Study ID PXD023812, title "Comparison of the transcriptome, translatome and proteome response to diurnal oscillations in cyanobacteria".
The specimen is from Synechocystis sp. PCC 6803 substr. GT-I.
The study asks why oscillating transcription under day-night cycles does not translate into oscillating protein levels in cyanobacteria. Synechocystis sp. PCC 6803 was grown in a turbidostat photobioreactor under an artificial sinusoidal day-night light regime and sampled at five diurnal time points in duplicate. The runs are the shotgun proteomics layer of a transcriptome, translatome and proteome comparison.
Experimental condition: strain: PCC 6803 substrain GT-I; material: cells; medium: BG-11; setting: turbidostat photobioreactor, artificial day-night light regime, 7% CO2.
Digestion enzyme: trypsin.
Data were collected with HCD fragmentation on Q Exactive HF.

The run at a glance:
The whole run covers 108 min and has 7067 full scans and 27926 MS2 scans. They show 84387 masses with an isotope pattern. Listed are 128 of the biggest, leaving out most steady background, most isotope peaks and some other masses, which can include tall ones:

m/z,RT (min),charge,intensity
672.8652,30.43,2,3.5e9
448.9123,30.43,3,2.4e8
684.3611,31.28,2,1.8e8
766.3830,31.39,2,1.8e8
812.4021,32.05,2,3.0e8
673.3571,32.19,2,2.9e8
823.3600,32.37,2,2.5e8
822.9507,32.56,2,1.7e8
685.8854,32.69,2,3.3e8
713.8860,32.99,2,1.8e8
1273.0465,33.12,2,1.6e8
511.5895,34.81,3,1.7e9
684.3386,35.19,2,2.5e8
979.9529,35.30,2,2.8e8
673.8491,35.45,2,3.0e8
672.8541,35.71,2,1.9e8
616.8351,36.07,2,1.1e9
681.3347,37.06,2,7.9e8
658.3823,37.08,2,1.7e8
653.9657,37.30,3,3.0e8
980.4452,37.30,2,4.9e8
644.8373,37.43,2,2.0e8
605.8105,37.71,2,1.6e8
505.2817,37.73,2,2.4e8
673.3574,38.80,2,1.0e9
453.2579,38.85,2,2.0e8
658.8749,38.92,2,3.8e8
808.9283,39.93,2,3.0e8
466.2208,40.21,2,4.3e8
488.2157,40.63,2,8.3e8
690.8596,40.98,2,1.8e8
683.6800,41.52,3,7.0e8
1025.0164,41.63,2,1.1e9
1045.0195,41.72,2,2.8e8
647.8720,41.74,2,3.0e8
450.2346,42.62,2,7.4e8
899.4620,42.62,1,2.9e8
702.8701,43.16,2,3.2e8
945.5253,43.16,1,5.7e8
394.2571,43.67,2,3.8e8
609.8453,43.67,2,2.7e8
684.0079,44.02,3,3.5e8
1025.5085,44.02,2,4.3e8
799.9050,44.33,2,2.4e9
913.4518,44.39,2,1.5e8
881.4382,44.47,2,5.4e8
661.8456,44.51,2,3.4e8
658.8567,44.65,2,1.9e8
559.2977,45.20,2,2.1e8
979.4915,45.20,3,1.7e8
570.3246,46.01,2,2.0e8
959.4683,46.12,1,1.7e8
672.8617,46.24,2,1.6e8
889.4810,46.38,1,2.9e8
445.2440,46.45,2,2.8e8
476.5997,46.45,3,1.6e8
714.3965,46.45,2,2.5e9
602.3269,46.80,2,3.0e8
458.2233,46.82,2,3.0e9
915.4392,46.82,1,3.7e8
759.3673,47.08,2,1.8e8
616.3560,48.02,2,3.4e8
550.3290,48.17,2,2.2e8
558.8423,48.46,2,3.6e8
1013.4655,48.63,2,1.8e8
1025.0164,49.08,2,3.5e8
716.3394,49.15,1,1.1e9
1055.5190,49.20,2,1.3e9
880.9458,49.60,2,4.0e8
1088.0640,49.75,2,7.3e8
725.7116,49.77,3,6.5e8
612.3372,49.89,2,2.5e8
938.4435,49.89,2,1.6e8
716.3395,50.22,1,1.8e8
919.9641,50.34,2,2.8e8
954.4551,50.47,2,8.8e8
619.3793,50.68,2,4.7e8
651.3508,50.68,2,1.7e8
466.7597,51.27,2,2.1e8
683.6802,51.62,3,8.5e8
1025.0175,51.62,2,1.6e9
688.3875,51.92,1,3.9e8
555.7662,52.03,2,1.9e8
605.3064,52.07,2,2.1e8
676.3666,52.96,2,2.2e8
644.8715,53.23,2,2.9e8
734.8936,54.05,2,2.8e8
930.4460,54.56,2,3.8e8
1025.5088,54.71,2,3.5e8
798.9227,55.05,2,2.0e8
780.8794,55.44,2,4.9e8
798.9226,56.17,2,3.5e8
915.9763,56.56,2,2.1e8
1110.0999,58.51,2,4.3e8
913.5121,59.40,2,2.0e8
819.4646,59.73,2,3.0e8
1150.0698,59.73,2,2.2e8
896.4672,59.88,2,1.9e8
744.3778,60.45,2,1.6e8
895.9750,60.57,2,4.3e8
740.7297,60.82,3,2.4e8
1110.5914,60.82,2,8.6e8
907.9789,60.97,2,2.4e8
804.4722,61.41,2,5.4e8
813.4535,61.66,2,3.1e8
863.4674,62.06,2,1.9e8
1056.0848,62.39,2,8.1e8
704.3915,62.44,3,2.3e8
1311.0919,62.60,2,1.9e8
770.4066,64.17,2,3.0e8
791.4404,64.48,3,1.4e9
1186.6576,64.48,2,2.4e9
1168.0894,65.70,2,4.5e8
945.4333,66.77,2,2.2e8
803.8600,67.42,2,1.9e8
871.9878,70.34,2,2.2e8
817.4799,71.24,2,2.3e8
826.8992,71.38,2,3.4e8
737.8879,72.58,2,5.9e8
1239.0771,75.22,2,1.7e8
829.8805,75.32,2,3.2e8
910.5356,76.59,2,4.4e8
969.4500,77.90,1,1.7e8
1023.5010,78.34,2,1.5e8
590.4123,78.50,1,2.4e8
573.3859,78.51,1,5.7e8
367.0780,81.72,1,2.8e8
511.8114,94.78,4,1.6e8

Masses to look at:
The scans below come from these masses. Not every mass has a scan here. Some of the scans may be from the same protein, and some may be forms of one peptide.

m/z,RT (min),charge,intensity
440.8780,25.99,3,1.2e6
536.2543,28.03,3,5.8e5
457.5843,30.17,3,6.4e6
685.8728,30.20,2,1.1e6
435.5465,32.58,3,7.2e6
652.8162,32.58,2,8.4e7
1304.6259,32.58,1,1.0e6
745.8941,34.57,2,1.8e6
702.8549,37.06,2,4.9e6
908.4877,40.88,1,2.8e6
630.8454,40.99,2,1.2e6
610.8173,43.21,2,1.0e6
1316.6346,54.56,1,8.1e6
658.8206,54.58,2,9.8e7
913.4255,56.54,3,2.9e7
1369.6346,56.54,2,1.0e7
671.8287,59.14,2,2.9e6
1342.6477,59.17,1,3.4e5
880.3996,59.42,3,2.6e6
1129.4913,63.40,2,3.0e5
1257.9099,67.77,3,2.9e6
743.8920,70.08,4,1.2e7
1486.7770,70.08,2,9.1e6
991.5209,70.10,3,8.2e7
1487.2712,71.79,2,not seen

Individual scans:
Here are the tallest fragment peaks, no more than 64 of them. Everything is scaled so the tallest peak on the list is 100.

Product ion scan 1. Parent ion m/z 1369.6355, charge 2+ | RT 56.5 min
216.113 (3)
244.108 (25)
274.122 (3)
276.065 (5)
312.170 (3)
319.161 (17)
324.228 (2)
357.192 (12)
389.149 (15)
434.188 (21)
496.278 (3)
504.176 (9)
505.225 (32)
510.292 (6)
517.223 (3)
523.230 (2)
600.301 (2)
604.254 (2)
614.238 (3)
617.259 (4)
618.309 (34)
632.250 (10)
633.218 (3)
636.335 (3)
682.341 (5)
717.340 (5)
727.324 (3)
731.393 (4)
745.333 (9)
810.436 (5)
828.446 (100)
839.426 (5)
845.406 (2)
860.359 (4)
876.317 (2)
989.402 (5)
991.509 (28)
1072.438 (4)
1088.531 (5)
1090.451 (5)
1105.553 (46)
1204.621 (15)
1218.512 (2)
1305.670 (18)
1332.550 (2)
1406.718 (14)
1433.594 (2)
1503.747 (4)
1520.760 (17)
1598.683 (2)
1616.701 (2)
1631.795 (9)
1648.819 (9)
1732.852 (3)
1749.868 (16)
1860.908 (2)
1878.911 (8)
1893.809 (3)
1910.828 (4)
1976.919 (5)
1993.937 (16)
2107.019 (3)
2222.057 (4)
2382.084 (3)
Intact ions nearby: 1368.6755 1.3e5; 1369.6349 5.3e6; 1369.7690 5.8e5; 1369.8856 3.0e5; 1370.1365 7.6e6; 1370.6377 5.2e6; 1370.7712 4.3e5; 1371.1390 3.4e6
Ions assigned: y3 = 319.161, y4 = 434.188, y5 = 505.225, y6 = 618.309, y7 = 731.393, y8 = 828.446, y9 = 991.509, y10 = 1105.553, y11 = 1204.621, y12 = 1305.670, y13 = 1406.718, y14 = 1520.760, y15 = 1648.819, y16 = 1749.868, y17 = 1878.911, y18 = 1993.937, y19 = 2107.019, y20 = 2222.057, y21 = 2382.084, b2 = 244.108, b3 = 357.192, b4 = 517.223, b5 = 632.250, b6 = 745.333, b7 = 860.359, b8 = 989.402, b9 = 1090.451, b10 = 1218.512, b11 = 1332.550, b12 = 1433.594, b16 = 1910.828, y6-18 = 600.301, y8-18 = 810.436, y10-17 = 1088.531, y15-17 = 1631.795, y16-17 = 1732.852, y17-18 = 1860.908, y18-17 = 1976.919, b5-18 = 614.238, b6-18 = 727.324, b9-18 = 1072.438, b14-17 = 1616.701, b16-17 = 1893.809, a2 = 216.113, a5 = 604.254, a6 = 717.340, internal IC[+57.0215] = 274.122, internal C[+57.0215]D = 276.065, internal PIL = 324.228, internal IC[+57.0215]D = 389.149, internal C[+57.0215]DID = 504.176, internal PILAD = 510.292
Assignment: GWIC[+57.0215]DIDETQNTTVNYPILADGDK (confident, 99%)
From: Rehydrin (slr1198, P73348)

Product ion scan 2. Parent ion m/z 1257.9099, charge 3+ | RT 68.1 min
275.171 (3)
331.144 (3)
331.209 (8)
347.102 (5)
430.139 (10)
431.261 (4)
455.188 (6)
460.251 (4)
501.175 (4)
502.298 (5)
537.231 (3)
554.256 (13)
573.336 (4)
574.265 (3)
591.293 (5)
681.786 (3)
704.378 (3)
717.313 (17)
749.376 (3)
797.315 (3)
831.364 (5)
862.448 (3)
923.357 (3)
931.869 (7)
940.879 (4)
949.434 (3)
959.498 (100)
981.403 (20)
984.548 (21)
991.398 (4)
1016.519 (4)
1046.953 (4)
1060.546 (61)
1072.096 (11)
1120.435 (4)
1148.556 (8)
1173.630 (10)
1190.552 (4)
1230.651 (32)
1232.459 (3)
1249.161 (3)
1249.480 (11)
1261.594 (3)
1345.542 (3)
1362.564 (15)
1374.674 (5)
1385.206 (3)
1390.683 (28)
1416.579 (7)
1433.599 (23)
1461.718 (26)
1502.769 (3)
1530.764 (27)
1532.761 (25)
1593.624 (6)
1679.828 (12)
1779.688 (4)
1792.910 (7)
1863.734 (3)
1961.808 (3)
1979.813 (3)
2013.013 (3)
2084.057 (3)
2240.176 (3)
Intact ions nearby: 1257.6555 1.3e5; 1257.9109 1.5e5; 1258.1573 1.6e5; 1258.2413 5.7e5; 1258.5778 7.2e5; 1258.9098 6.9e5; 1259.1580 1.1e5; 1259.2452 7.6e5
Ions assigned: y3 = 331.209, y4 = 460.251, y5 = 591.293, y6 = 704.378, y8 = 862.448, y9 = 959.498, y10 = 1060.546, y11 = 1173.630, y12 = 1230.651, y13 = 1390.683, y14 = 1461.718, y15 = 1532.761, y16 = 1679.828, y17 = 1792.910, b4 = 455.188, b5 = 554.256, b7 = 831.364, b8 = 991.398, b9 = 1120.435, b10 = 1249.480, b11 = 1362.564, b12 = 1433.599, b13 = 1593.624, b15 = 1779.688, b17 = 1979.813, y5-17 = 574.265, b5-17 = 537.231, b10-17 = 1232.459, b11-17 = 1345.542, b12-17 = 1416.579, b17-18 = 1961.808, internal C[+57.0215]GI = 331.144, internal C[+57.0215]GE = 347.102
Assignment: NPDQVYNC[+57.0215]EELAC[+57.0215]GETVLFAAC[+57.0215]GITPGTLMEGVR (confident, 99%)
From: D-fructose 1,6-bisphosphatase class 2/sedoheptulose 1,7-bisphosphatase (slr2094, P73922)

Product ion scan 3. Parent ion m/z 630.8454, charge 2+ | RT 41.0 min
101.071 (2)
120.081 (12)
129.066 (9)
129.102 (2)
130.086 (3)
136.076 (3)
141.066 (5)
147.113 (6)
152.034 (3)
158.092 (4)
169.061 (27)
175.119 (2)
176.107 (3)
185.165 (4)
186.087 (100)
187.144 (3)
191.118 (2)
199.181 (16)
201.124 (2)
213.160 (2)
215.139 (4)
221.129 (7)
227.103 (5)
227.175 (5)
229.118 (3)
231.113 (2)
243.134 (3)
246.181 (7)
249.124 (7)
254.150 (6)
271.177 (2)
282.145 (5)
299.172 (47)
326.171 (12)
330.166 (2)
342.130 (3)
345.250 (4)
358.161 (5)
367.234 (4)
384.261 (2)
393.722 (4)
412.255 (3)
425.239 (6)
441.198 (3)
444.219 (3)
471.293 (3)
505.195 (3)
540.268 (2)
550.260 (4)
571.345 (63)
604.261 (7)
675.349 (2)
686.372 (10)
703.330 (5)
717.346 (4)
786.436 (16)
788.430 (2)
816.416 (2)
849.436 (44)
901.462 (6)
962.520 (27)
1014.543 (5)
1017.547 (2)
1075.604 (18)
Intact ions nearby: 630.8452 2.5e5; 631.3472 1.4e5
Ions assigned: y1 = 147.113, y2 = 246.181, y3 = 345.250, y5 = 571.345, y6 = 686.372, y7 = 849.436, y8 = 962.520, y9 = 1075.604, b2 = 186.087, b3 = 299.172, b4 = 412.255, y1-18 = 129.102, y1-17 = 130.086, b2-17 = 169.061, b3-17 = 282.145, a2 = 158.092, a3 = 271.177, a4 = 384.261, internal LI-28 = 199.181, internal EV-28 = 201.124, internal PE = 227.103, internal LI = 227.175, internal EV = 229.118, internal PEV = 326.171, internal DPE = 342.130, internal PEVV = 425.239, internal DPEV = 441.198, internal YDPE = 505.195, imm Q = 101.071, imm Y = 136.076
Assignment: GQLIYDPEVVK (confident, 99%)
From: D-fructose 1,6-bisphosphatase class 2/sedoheptulose 1,7-bisphosphatase (slr2094, P73922)

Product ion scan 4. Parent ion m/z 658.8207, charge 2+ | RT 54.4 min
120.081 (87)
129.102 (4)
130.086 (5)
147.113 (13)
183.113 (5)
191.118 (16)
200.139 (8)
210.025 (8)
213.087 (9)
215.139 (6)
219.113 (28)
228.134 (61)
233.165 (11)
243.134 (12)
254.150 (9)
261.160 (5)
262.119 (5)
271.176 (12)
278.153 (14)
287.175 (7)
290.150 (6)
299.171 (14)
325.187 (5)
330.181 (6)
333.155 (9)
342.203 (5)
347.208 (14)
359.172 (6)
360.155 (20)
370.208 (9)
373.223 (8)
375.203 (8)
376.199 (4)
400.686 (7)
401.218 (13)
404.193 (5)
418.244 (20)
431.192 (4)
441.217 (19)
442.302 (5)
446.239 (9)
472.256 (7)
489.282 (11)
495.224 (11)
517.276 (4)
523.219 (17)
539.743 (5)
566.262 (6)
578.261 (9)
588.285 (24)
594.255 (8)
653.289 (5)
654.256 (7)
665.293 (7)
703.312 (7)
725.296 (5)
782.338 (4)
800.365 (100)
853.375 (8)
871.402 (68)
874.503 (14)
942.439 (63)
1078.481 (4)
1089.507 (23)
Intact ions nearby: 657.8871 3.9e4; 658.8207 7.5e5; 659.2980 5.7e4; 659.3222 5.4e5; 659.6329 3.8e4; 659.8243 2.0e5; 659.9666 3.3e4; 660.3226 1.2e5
Ions assigned: y1 = 147.113, y2 = 278.153, y3 = 441.217, y4 = 588.285, y5 = 703.312, y6 = 800.365, y6(2+) = 400.686, y7 = 871.402, y8 = 942.439, y9 = 1089.507, b3 = 228.134, b4 = 375.203, b5 = 446.239, b6 = 517.276, y1-18 = 129.102, y1-17 = 130.086, a3 = 200.139, a4 = 347.208, a5 = 418.244, a6 = 489.282, internal FA-28 = 191.118, internal PD = 213.087, internal FA = 219.113, internal LF-28 = 233.165, internal LF = 261.160, internal FAA = 290.150, internal PDF = 360.155, internal APDF = 431.192, internal PDFY = 523.219, internal PDFYM = 654.256, imm F = 120.081
Assignment: GGLFAAPDFYMK (confident, 99%)
From: D-fructose 1,6-bisphosphatase class 2/sedoheptulose 1,7-bisphosphatase (slr2094, P73922)

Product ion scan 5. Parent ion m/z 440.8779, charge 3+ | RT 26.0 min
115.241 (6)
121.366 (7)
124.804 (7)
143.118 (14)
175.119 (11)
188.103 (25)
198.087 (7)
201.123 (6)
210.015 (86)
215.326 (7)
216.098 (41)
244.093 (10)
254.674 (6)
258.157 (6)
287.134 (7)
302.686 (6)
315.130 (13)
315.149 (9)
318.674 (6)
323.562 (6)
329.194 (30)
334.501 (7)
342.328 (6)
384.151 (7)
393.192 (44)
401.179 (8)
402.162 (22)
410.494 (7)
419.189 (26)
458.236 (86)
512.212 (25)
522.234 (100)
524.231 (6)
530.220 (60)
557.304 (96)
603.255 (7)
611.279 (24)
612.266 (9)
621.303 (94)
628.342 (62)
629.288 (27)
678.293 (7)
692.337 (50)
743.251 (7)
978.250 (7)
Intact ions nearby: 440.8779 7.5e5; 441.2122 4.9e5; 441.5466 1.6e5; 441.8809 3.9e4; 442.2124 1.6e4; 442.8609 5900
Ions assigned: y1 = 175.119, y3 = 393.192, y4 = 522.234, y5 = 621.303, y6 = 692.337, b2 = 216.098, b3 = 287.134, b4 = 402.162, b5 = 530.220, b6 = 629.288, y2-64 = 258.157, y3-64 = 329.194, y4-64 = 458.236, y5-64 = 557.304, y6-64 = 628.342, b2-18 = 198.087, b4-18 = 384.151, b5-18 = 512.212, b6-18 = 611.279, b6-17 = 612.266, a2 = 188.103, internal DQ = 244.093, internal ADQ = 315.130
Assignment: NTADQVAVEAM[+15.9949]R (confident, 99%)
From: D-fructose 1,6-bisphosphatase class 2/sedoheptulose 1,7-bisphosphatase (slr2094, P73922)

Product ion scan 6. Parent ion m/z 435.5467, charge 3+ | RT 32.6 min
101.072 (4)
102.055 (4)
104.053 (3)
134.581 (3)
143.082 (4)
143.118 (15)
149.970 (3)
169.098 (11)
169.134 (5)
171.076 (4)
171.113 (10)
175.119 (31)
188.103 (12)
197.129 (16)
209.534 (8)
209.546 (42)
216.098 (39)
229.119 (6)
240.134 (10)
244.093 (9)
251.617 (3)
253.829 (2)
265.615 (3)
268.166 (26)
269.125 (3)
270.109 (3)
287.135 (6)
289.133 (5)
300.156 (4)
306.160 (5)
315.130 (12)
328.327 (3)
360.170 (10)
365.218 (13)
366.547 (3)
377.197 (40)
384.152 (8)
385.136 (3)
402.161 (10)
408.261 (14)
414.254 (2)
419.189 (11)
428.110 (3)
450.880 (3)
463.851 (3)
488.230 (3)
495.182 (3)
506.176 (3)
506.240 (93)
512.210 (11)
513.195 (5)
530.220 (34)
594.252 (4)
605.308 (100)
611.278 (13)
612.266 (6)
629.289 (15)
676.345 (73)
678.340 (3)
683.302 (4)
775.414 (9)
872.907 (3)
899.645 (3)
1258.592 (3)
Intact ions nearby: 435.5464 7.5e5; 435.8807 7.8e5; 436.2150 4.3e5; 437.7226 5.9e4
Against scan 5, this peptide measures about 15.99 Da lighter. The peaks in common include that scan's b2, b3, b4, b5, b6 and y1. Shifted by that mass: that scan's y3 to 377.197, y4 to 506.240, y5 to 605.308, y6 to 676.345.
Ions assigned: y1 = 175.119, y2 = 306.160, y3 = 377.197, y4 = 506.240, y5 = 605.308, y6 = 676.345, y7 = 775.414, b2 = 216.098, b3 = 287.135, b4 = 402.161, b5 = 530.220, b6 = 629.289, y2-17 = 289.133, y3-17 = 360.170, y4-18 = 488.230, b3-18 = 269.125, b3-17 = 270.109, b4-18 = 384.152, b4-17 = 385.136, b5-18 = 512.210, b5-17 = 513.195, b6-18 = 611.278, b6-17 = 612.266, b7-17 = 683.302, a2 = 188.103, internal VA-28 = 143.118, internal VA = 171.113, internal VE = 229.119, internal DQ = 244.093, internal AVE = 300.156, internal ADQ = 315.130, imm Q = 101.072, imm E = 102.055, imm M = 104.053
Assignment: NTADQVAVEAMR (confident, 99%)
From: D-fructose 1,6-bisphosphatase class 2/sedoheptulose 1,7-bisphosphatase (slr2094, P73922)

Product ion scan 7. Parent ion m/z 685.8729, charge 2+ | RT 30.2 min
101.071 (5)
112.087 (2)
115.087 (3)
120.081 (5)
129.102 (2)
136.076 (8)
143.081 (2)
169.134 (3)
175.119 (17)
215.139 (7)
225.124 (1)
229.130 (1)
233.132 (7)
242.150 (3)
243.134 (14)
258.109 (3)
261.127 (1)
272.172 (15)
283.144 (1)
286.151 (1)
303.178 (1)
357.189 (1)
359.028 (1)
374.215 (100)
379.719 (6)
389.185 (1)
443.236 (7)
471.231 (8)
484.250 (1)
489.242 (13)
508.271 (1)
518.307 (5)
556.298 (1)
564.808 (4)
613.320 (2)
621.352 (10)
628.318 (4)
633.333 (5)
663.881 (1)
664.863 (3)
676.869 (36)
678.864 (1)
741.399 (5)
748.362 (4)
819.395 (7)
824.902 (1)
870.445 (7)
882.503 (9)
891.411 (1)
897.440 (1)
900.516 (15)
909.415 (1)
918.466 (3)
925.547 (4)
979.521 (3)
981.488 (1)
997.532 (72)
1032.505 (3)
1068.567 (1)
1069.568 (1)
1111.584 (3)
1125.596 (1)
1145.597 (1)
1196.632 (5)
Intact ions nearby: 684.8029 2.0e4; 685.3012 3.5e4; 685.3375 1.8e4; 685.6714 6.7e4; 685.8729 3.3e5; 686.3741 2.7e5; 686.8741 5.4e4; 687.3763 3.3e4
Ions assigned: y1 = 175.119, y3 = 303.178, y4 = 374.215, y5 = 489.242, y7(2+) = 379.719, y9(2+) = 508.271, y10(2+) = 564.808, y11(2+) = 621.352, b2 = 243.134, b5 = 613.320, b7 = 882.503, b8 = 997.532, b9 = 1068.567, b10 = 1125.596, b11 = 1196.632, y2-17 = 229.130, y3-17 = 286.151, y4-17 = 357.189, y6-17 = 628.318, y7-17 = 741.399, y8-17 = 870.445, y10-17 = 1111.584, y10-17(2+) = 556.298, b2-18 = 225.124, b8-18 = 979.521, a2 = 215.139, precursor-18(2+) = 676.869, internal IQ = 242.150, internal QE = 258.109, imm Q = 101.071, imm R-17 = 112.087, b9 isotope = 1069.568
Assignment: ELIQEIRN[+0.9840]AGAR (confident, 99%)
From: D-fructose 1,6-bisphosphatase class 2/sedoheptulose 1,7-bisphosphatase (slr2094, P73922)

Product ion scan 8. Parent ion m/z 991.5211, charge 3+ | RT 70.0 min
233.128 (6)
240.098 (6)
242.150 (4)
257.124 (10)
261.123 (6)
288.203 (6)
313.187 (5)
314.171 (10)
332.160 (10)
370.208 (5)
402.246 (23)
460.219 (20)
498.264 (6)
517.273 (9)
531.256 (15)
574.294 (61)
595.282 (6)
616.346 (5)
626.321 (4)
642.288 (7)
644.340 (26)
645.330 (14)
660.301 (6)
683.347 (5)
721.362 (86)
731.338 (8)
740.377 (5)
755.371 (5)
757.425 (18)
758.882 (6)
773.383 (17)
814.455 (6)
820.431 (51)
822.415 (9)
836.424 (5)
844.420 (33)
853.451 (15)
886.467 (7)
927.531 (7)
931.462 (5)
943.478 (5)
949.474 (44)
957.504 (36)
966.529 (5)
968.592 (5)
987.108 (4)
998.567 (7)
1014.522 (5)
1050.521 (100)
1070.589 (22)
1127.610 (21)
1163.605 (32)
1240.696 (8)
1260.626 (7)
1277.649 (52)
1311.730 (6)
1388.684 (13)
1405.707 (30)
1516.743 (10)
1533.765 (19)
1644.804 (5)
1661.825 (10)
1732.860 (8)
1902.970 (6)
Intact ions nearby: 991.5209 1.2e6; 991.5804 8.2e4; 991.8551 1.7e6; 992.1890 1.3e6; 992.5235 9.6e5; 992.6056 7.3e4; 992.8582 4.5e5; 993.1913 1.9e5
Ions assigned: y2 = 288.203, y3 = 402.246, y4 = 517.273, y6 = 721.362, y7 = 820.431, y8 = 949.474, y9 = 1050.521, y10 = 1163.605, y11 = 1277.649, y12 = 1405.707, y13 = 1533.765, y14 = 1661.825, y15 = 1732.860, y17 = 1902.970, b3 = 314.171, b6 = 645.330, b7 = 773.383, b8 = 844.420, b9 = 957.504, b10 = 1070.589, b11 = 1127.610, b12 = 1240.696, b13 = 1311.730, y8-18 = 931.462, y11-17 = 1260.626, y12-17 = 1388.684, y13-17 = 1516.743, y14-17 = 1644.804, y14-18(2+) = 822.415, y17-17(2+) = 943.478, b7-18 = 755.371, internal PY-28 = 233.128, internal GLA = 242.150, internal QQ = 257.124, internal PY = 261.123, internal QAL = 313.187, internal PYA = 332.160, internal GLAQ = 370.208, internal PYAQ = 460.219, internal PYAQA = 531.256, internal PYAQAL = 644.340
Assignment: IAEPYAQALIGLAQQQNLTEVFGDNLR (confident, 99%)
From: ATP synthase subunit delta (atpH, P27180)

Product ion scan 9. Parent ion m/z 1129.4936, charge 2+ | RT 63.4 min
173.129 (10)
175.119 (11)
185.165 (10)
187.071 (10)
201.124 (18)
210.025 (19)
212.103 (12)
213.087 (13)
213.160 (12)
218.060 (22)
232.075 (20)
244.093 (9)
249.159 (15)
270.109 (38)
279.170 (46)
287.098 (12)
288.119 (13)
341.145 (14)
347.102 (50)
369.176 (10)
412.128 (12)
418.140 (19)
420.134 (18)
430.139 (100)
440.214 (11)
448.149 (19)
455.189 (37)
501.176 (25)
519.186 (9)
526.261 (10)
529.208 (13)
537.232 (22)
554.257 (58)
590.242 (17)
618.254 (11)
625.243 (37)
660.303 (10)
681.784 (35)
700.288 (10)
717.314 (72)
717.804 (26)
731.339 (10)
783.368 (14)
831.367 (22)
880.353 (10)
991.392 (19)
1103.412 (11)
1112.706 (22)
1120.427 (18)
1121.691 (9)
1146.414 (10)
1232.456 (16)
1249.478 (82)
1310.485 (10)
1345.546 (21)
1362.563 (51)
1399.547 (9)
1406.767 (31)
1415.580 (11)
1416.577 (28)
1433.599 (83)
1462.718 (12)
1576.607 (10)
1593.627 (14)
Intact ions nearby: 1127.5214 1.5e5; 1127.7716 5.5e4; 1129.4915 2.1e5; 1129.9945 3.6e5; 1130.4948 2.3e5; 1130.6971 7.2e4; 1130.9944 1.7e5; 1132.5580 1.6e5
Compared with scan 2, the neutral mass is about 1513.74 Da lighter. Recurring here: that scan's b5, b7, b8, b9, b10, b11, b12 and b13. Shifted by that mass: scan 2's y17 to 279.170 (y2 here).
Ions assigned: y2 = 279.170, b2 = 212.103, b4 = 455.189, b5 = 554.257, b6 = 717.314, b7 = 831.367, b8 = 991.392, b9 = 1120.427, b10 = 1249.478, b11 = 1362.563, b12 = 1433.599, b13 = 1593.627, b5-17 = 537.232, b6-17 = 700.288, b9-17 = 1103.412, b10-17 = 1232.456, b11-17 = 1345.546, b12-18 = 1415.580, b12-17 = 1416.577, b13-17 = 1576.607, a5 = 526.261, internal TV-28 = 173.129, internal VL-28 = 185.165, internal GE = 187.071, internal TV = 201.124, internal PD = 213.087, internal VL = 213.160, internal C[+57.0215]G = 218.060, internal AC[+57.0215] = 232.075, internal DQ = 244.093, internal GET-18 = 270.109, internal GET = 288.119, internal PDQ = 341.145, internal C[+57.0215]GE = 347.102, internal AC[+57.0215]GE = 418.140, internal PDQV = 440.214, internal C[+57.0215]GET = 448.149
Assignment: NPDQVYNC[+57.0215]EELAC[+57.0215]GETVLF (confident, 99%)
From: D-fructose 1,6-bisphosphatase class 2/sedoheptulose 1,7-bisphosphatase (slr2094, P73922)

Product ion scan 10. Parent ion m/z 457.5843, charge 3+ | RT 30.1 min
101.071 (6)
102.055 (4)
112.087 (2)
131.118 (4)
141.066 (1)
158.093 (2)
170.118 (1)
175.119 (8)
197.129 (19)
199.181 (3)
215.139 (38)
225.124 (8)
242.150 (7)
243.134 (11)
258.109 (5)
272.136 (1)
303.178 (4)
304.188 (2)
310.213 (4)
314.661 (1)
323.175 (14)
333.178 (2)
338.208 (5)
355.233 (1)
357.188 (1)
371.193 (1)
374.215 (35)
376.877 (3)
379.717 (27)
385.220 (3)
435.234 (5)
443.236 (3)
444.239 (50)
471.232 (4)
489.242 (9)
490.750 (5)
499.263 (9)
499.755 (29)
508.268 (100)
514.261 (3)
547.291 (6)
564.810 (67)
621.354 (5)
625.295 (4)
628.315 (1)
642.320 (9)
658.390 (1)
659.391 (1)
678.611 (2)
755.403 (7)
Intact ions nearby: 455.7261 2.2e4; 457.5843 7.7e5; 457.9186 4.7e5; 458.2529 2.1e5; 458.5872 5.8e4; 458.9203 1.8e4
Same neutral mass as scan 7, at another charge and at about the same time. Shared peaks include that scan's y1, y3, y4, y5, y7(2+), y9(2+), y10(2+) and y11(2+).
Ions assigned: y1 = 175.119, y3 = 303.178, y4 = 374.215, y5 = 489.242, y6(2+) = 323.175, y7(2+) = 379.717, y8(2+) = 444.239, y9(2+) = 508.268, y10(2+) = 564.810, y10(3+) = 376.877, y11(2+) = 621.354, b2 = 243.134, y1-17 = 158.093, y4-17 = 357.188, y6-17 = 628.315, y6-17(2+) = 314.661, y8-18(2+) = 435.234, y9-17(2+) = 499.755, b2-18 = 225.124, b3-18 = 338.208, a1 = 102.055, a2 = 215.139, internal IQ = 242.150, internal QE = 258.109, internal RN[+0.9840] = 272.136, internal LIQ = 355.233, internal IQE = 371.193, internal IRN[+0.9840] = 385.220, internal EIRN[+0.9840] = 514.261, imm Q = 101.071, imm R-17 = 112.087
Assignment: ELIQEIRN[+0.9840]AGAR (confident, 99%)
From: D-fructose 1,6-bisphosphatase class 2/sedoheptulose 1,7-bisphosphatase (slr2094, P73922)

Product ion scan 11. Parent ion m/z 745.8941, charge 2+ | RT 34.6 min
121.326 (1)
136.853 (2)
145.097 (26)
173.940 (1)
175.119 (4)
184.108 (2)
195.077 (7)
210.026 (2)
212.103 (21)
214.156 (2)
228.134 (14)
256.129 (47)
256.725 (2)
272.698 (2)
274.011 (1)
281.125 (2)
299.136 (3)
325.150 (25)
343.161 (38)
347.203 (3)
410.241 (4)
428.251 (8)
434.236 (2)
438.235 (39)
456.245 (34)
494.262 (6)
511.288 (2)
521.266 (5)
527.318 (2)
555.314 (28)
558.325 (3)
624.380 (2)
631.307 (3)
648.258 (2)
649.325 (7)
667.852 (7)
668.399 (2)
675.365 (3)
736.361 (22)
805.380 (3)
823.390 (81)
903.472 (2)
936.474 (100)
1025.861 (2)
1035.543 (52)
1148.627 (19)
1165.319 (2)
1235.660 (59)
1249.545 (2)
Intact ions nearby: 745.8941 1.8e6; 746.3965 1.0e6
Ions assigned: y1 = 175.119, y3 = 347.203, y4 = 434.236, y5 = 521.266, y6 = 649.325, y7 = 736.361, y8 = 823.390, y9 = 936.474, y10 = 1035.543, y11 = 1148.627, y12 = 1235.660, b2 = 256.129, b3 = 343.161, b4 = 456.245, b5 = 555.314, b6 = 668.399, y8-18 = 805.380, b3-18 = 325.150, b4-18 = 438.235, a2 = 228.134, a4 = 428.251, a5 = 527.318
Assignment: [+26.0157]-TQSLVISSQSSTAR (fairly confident, 85%)
From: D-fructose 1,6-bisphosphatase class 2/sedoheptulose 1,7-bisphosphatase (slr2094, P73922)

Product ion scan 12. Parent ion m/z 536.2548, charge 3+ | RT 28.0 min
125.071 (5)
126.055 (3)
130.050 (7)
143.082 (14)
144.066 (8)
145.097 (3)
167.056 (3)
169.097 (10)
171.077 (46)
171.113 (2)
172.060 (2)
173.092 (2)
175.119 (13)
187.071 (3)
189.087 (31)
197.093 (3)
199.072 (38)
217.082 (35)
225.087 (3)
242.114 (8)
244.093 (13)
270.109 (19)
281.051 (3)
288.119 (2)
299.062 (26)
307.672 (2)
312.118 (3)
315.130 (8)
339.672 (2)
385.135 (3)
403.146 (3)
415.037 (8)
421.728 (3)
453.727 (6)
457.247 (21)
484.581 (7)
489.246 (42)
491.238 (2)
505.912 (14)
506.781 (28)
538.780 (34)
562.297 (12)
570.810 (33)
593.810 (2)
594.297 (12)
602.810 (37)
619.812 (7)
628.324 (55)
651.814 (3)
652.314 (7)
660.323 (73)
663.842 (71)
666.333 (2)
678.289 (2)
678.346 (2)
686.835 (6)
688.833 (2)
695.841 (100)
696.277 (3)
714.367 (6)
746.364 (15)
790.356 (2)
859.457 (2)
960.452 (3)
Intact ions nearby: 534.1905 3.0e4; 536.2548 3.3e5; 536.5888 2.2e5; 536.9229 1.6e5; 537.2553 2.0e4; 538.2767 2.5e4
Ions assigned: y1 = 175.119, y5(2+) = 339.672, y7(2+) = 453.727, y8(2+) = 489.246, y9(2+) = 538.780, y10(2+) = 602.810, y11(2+) = 660.323, y12(2+) = 695.841, y13(2+) = 746.364, b2 = 217.082, b3 = 288.119, b4 = 403.146, y5-64(2+) = 307.672, y6-17 = 790.356, y7-64(2+) = 421.728, y8-17 = 960.452, y8-64(2+) = 457.247, y9-64(2+) = 506.781, y10-64(2+) = 570.810, y10-17(2+) = 594.297, y11-64(2+) = 628.324, y11-17(2+) = 651.814, y12-64(2+) = 663.842, y12-18(2+) = 686.835, y13-64(2+) = 714.367, b2-18 = 199.072, b3-18 = 270.109, b4-18 = 385.135, a2 = 189.087, internal TA-28 = 145.097, internal VA = 171.113, internal TA = 173.092, internal AD = 187.071, internal DQ = 244.093, internal ADQ = 315.130
Assignment: N[+0.9840]TADQVAVEAM[+15.9949]RER (confident, 99%)
From: D-fructose 1,6-bisphosphatase class 2/sedoheptulose 1,7-bisphosphatase (slr2094, P73922)

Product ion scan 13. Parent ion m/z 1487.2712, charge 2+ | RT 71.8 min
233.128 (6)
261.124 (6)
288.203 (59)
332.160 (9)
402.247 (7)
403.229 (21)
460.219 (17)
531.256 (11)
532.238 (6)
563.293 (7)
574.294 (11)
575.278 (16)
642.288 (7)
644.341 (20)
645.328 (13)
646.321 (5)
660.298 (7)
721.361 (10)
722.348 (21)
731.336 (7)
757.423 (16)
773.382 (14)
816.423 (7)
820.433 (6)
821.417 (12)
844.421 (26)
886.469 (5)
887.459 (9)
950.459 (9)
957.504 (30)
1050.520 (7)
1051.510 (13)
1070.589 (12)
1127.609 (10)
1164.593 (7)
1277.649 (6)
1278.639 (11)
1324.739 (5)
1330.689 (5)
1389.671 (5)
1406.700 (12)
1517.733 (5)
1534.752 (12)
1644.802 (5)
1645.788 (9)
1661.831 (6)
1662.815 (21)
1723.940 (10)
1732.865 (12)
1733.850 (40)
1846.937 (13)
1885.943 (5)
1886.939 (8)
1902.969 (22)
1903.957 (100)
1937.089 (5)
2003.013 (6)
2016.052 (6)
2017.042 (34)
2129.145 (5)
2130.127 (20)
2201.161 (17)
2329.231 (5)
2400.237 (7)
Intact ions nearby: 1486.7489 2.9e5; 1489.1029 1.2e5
Relative to scan 8, the neutral mass is about 0.99 Da heavier. The peaks in common include scan 8's b6, b7, b8, b9, b10, b11 and y2. Moved by the same mass: that scan's y3 to 403.229, y6 to 722.348, y7 to 821.417, y8 to 950.459, y9 to 1051.510.
Ions assigned: y2 = 288.203, y3 = 403.229, y5 = 575.278, y6 = 722.348, y7 = 821.417, y8 = 950.459, y9 = 1051.510, y10 = 1164.593, y11 = 1278.639, y12 = 1406.700, y13 = 1534.752, y14 = 1662.815, y15 = 1733.850, y16 = 1846.937, y17 = 1903.957, y18 = 2017.042, y19 = 2130.127, y20 = 2201.161, y21 = 2329.231, y22 = 2400.237, y24(2+) = 1330.689, b5 = 574.294, b6 = 645.328, b7 = 773.382, b8 = 844.421, b9 = 957.504, b10 = 1070.589, b11 = 1127.609, y12-17 = 1389.671, y13-17 = 1517.733, y14-18 = 1644.802, y14-17 = 1645.788, y17-18 = 1885.943, y17-17 = 1886.939, a8 = 816.423, internal PY-28 = 233.128, internal PY = 261.124, internal PYA = 332.160, internal PYAQ = 460.219, internal PYAQA = 531.256, internal PYAQAL = 644.341
Assignment: IAEPYAQALIGLAQQQNLTEVFGDN[+0.9840]LR (confident, 99%)
From: ATP synthase subunit delta (atpH, P27180)

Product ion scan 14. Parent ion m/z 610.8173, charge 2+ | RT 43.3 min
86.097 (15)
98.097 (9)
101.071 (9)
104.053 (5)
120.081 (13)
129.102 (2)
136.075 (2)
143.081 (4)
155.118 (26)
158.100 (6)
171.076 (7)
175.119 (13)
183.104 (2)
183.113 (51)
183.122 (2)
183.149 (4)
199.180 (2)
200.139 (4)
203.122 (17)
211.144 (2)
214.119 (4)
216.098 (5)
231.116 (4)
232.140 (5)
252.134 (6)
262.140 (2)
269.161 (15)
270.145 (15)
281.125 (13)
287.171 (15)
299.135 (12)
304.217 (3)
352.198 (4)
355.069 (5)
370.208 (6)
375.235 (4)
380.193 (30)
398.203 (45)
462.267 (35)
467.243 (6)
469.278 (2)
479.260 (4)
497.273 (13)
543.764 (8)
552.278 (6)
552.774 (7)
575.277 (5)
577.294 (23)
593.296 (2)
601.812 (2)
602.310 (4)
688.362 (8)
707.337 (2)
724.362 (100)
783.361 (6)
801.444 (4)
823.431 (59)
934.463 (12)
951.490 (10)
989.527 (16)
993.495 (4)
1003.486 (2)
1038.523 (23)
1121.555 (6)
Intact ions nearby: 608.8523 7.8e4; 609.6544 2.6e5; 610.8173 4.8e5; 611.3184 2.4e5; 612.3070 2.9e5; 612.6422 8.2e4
Ions assigned: y1 = 175.119, y3 = 375.235, y4 = 462.267, y5 = 577.294, y6 = 724.362, y7 = 823.431, y8 = 951.490, y9 = 1038.523, b2 = 183.113, b3 = 270.145, b4 = 398.203, b5 = 497.273, y6-17 = 707.337, y8-17 = 934.463, y8-18(2+) = 467.243, b3-18 = 252.134, b4-18 = 380.193, b5-18 = 479.260, a1 = 98.097, a2 = 155.118, a4 = 370.208, a5 = 469.278, precursor-18(2+) = 601.812, precursor-17(2+) = 602.310, internal SQ = 216.098, imm L/I = 86.097, imm Q = 101.071, imm F = 120.081
Assignment: [+26.0157]-VGSQVFDSSLR (leaning, 80%)
From: ATP synthase subunit delta (atpH, P27180), if the peptide is right

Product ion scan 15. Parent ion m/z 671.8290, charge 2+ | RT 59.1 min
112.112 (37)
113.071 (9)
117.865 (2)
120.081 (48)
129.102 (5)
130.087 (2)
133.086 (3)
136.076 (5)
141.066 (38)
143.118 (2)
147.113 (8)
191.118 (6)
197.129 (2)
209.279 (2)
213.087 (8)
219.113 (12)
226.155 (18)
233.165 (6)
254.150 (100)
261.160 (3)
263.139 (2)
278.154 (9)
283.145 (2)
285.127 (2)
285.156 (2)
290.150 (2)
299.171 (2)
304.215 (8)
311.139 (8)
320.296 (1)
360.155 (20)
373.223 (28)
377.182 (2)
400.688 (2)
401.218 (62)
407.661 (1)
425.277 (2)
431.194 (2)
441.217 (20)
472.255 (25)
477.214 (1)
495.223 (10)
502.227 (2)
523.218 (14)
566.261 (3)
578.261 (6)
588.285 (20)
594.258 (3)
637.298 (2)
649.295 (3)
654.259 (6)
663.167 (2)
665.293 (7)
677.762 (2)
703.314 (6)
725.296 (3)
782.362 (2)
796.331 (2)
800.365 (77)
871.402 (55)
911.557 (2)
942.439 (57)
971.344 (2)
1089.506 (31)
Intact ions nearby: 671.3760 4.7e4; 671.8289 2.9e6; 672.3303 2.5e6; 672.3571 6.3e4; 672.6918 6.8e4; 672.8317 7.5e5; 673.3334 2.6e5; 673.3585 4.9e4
Compared with scan 4, this peptide measures about 26.02 Da heavier. Recurring here: that scan's y3, y4, y5, y6, y6(2+), y7, y8 and y9. Shifted by that mass: scan 4's b3 to 254.150, b4 to 401.218, b5 to 472.255.
Ions assigned: y1 = 147.113, y2 = 278.154, y3 = 441.217, y4 = 588.285, y5 = 703.314, y6 = 800.365, y6(2+) = 400.688, y7 = 871.402, y8 = 942.439, y9 = 1089.506, b2 = 141.066, b3 = 254.150, b4 = 401.218, b5 = 472.255, y1-18 = 129.102, y1-17 = 130.087, a2 = 113.071, a3 = 226.155, a4 = 373.223, internal FA-28 = 191.118, internal PD = 213.087, internal FA = 219.113, internal LF-28 = 233.165, internal LF = 261.160, internal FY-28 = 283.145, internal FAA = 290.150, internal FY = 311.139, internal PDF = 360.155, internal APDF = 431.194, internal PDFY = 523.218, internal PDFYM = 654.259, imm F = 120.081, imm Y = 136.076
Assignment: [+26.0157]-GGLFAAPDFYMK (fairly confident, 90%)
From: D-fructose 1,6-bisphosphatase class 2/sedoheptulose 1,7-bisphosphatase (slr2094, P73922)

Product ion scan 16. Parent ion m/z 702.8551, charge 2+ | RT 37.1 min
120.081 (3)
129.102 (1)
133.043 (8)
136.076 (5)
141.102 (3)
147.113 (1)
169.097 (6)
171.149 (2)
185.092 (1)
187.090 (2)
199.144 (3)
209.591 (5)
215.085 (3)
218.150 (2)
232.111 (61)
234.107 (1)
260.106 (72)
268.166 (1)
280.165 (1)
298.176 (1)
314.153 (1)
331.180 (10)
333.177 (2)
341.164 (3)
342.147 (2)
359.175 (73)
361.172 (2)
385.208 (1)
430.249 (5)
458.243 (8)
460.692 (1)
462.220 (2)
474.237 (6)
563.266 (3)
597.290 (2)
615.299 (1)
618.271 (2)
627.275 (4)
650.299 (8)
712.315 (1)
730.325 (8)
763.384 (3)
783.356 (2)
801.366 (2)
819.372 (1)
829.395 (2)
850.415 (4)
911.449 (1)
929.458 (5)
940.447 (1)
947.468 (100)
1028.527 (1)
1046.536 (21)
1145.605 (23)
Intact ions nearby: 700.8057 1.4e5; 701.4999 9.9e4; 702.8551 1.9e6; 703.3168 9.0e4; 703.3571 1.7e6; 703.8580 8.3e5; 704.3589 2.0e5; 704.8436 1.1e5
Ions assigned: y1 = 147.113, y2 = 218.150, y3 = 333.177, y4 = 462.220, y5 = 563.266, y6 = 650.299, y7 = 763.384, y8 = 850.415, y9 = 947.468, y9(2+) = 474.237, y10 = 1046.536, y11 = 1145.605, b2 = 260.106, b3 = 359.175, b4 = 458.243, y1-18 = 129.102, y9-18 = 929.458, y10-18 = 1028.527, b3-18 = 341.164, a1 = 133.043, a2 = 232.111, a3 = 331.180, a4 = 430.249, internal VV-28 = 171.149, internal PS = 185.092, internal VV = 199.144, internal PSI-18 = 280.165, internal PSI = 298.176, internal PSIS = 385.208, internal PSISTE = 615.299
Assignment: C[+57.0215]VVVPSISTEDAK (confident, 99%)
From: Rehydrin (slr1198, P73348)

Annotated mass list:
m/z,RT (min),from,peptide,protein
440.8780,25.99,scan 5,NTADQVAVEAM[+15.9949]R,slr2094
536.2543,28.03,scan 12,N[+0.9840]TADQVAVEAM[+15.9949]RER,slr2094
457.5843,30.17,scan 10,ELIQEIRN[+0.9840]AGAR,slr2094
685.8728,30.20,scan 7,ELIQEIRN[+0.9840]AGAR,slr2094
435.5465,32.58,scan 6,NTADQVAVEAMR,slr2094
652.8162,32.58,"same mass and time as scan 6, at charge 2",NTADQVAVEAMR,slr2094
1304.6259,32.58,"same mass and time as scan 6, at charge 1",NTADQVAVEAMR,slr2094
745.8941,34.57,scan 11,[+26.0157]-TQSLVISSQSSTAR,slr2094
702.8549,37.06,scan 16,C[+57.0215]VVVPSISTEDAK,Rehydrin (P73348)
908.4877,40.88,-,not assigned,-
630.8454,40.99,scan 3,GQLIYDPEVVK,slr2094
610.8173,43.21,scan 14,[+26.0157]-VGSQVFDSSLR (uncertain),"atpH, if the peptide is right"
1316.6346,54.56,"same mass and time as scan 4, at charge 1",GGLFAAPDFYMK,slr2094
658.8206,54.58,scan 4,GGLFAAPDFYMK,slr2094
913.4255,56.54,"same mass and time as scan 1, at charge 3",GWIC[+57.0215]DIDETQNTTVNYPILADGDK,Rehydrin (P73348)
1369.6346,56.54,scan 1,GWIC[+57.0215]DIDETQNTTVNYPILADGDK,Rehydrin (P73348)
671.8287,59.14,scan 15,[+26.0157]-GGLFAAPDFYMK,slr2094
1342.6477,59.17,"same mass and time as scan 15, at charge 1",[+26.0157]-GGLFAAPDFYMK,slr2094
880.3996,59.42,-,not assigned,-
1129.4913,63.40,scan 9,NPDQVYNC[+57.0215]EELAC[+57.0215]GETVLF,slr2094
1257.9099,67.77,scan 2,NPDQVYNC[+57.0215]EELAC[+57.0215]GETVLFAAC[+57.0215]GITPGTLMEGVR,slr2094
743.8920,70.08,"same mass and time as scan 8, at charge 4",IAEPYAQALIGLAQQQNLTEVFGDNLR,atpH
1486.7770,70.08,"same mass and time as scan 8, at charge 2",IAEPYAQALIGLAQQQNLTEVFGDNLR,atpH
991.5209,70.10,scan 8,IAEPYAQALIGLAQQQNLTEVFGDNLR,atpH
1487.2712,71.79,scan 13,IAEPYAQALIGLAQQQNLTEVFGDN[+0.9840]LR,atpH

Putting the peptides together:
- Scans 1 and 16: 2 peptides of Rehydrin (slr1198, P73348). These scans cover residues 79-102 and 177-189 of its 211 residues.
- Scans 2, 3, 4, 5, 6, 7, 9, 10, 11, 12 and 15: 8 peptides of D-fructose 1,6-bisphosphatase class 2/sedoheptulose 1,7-bisphosphatase (slr2094, P73922). These scans cover residues 30-43, 122-133, 181-192, 242-252, 274-307 and 315-328 of its 345 residues.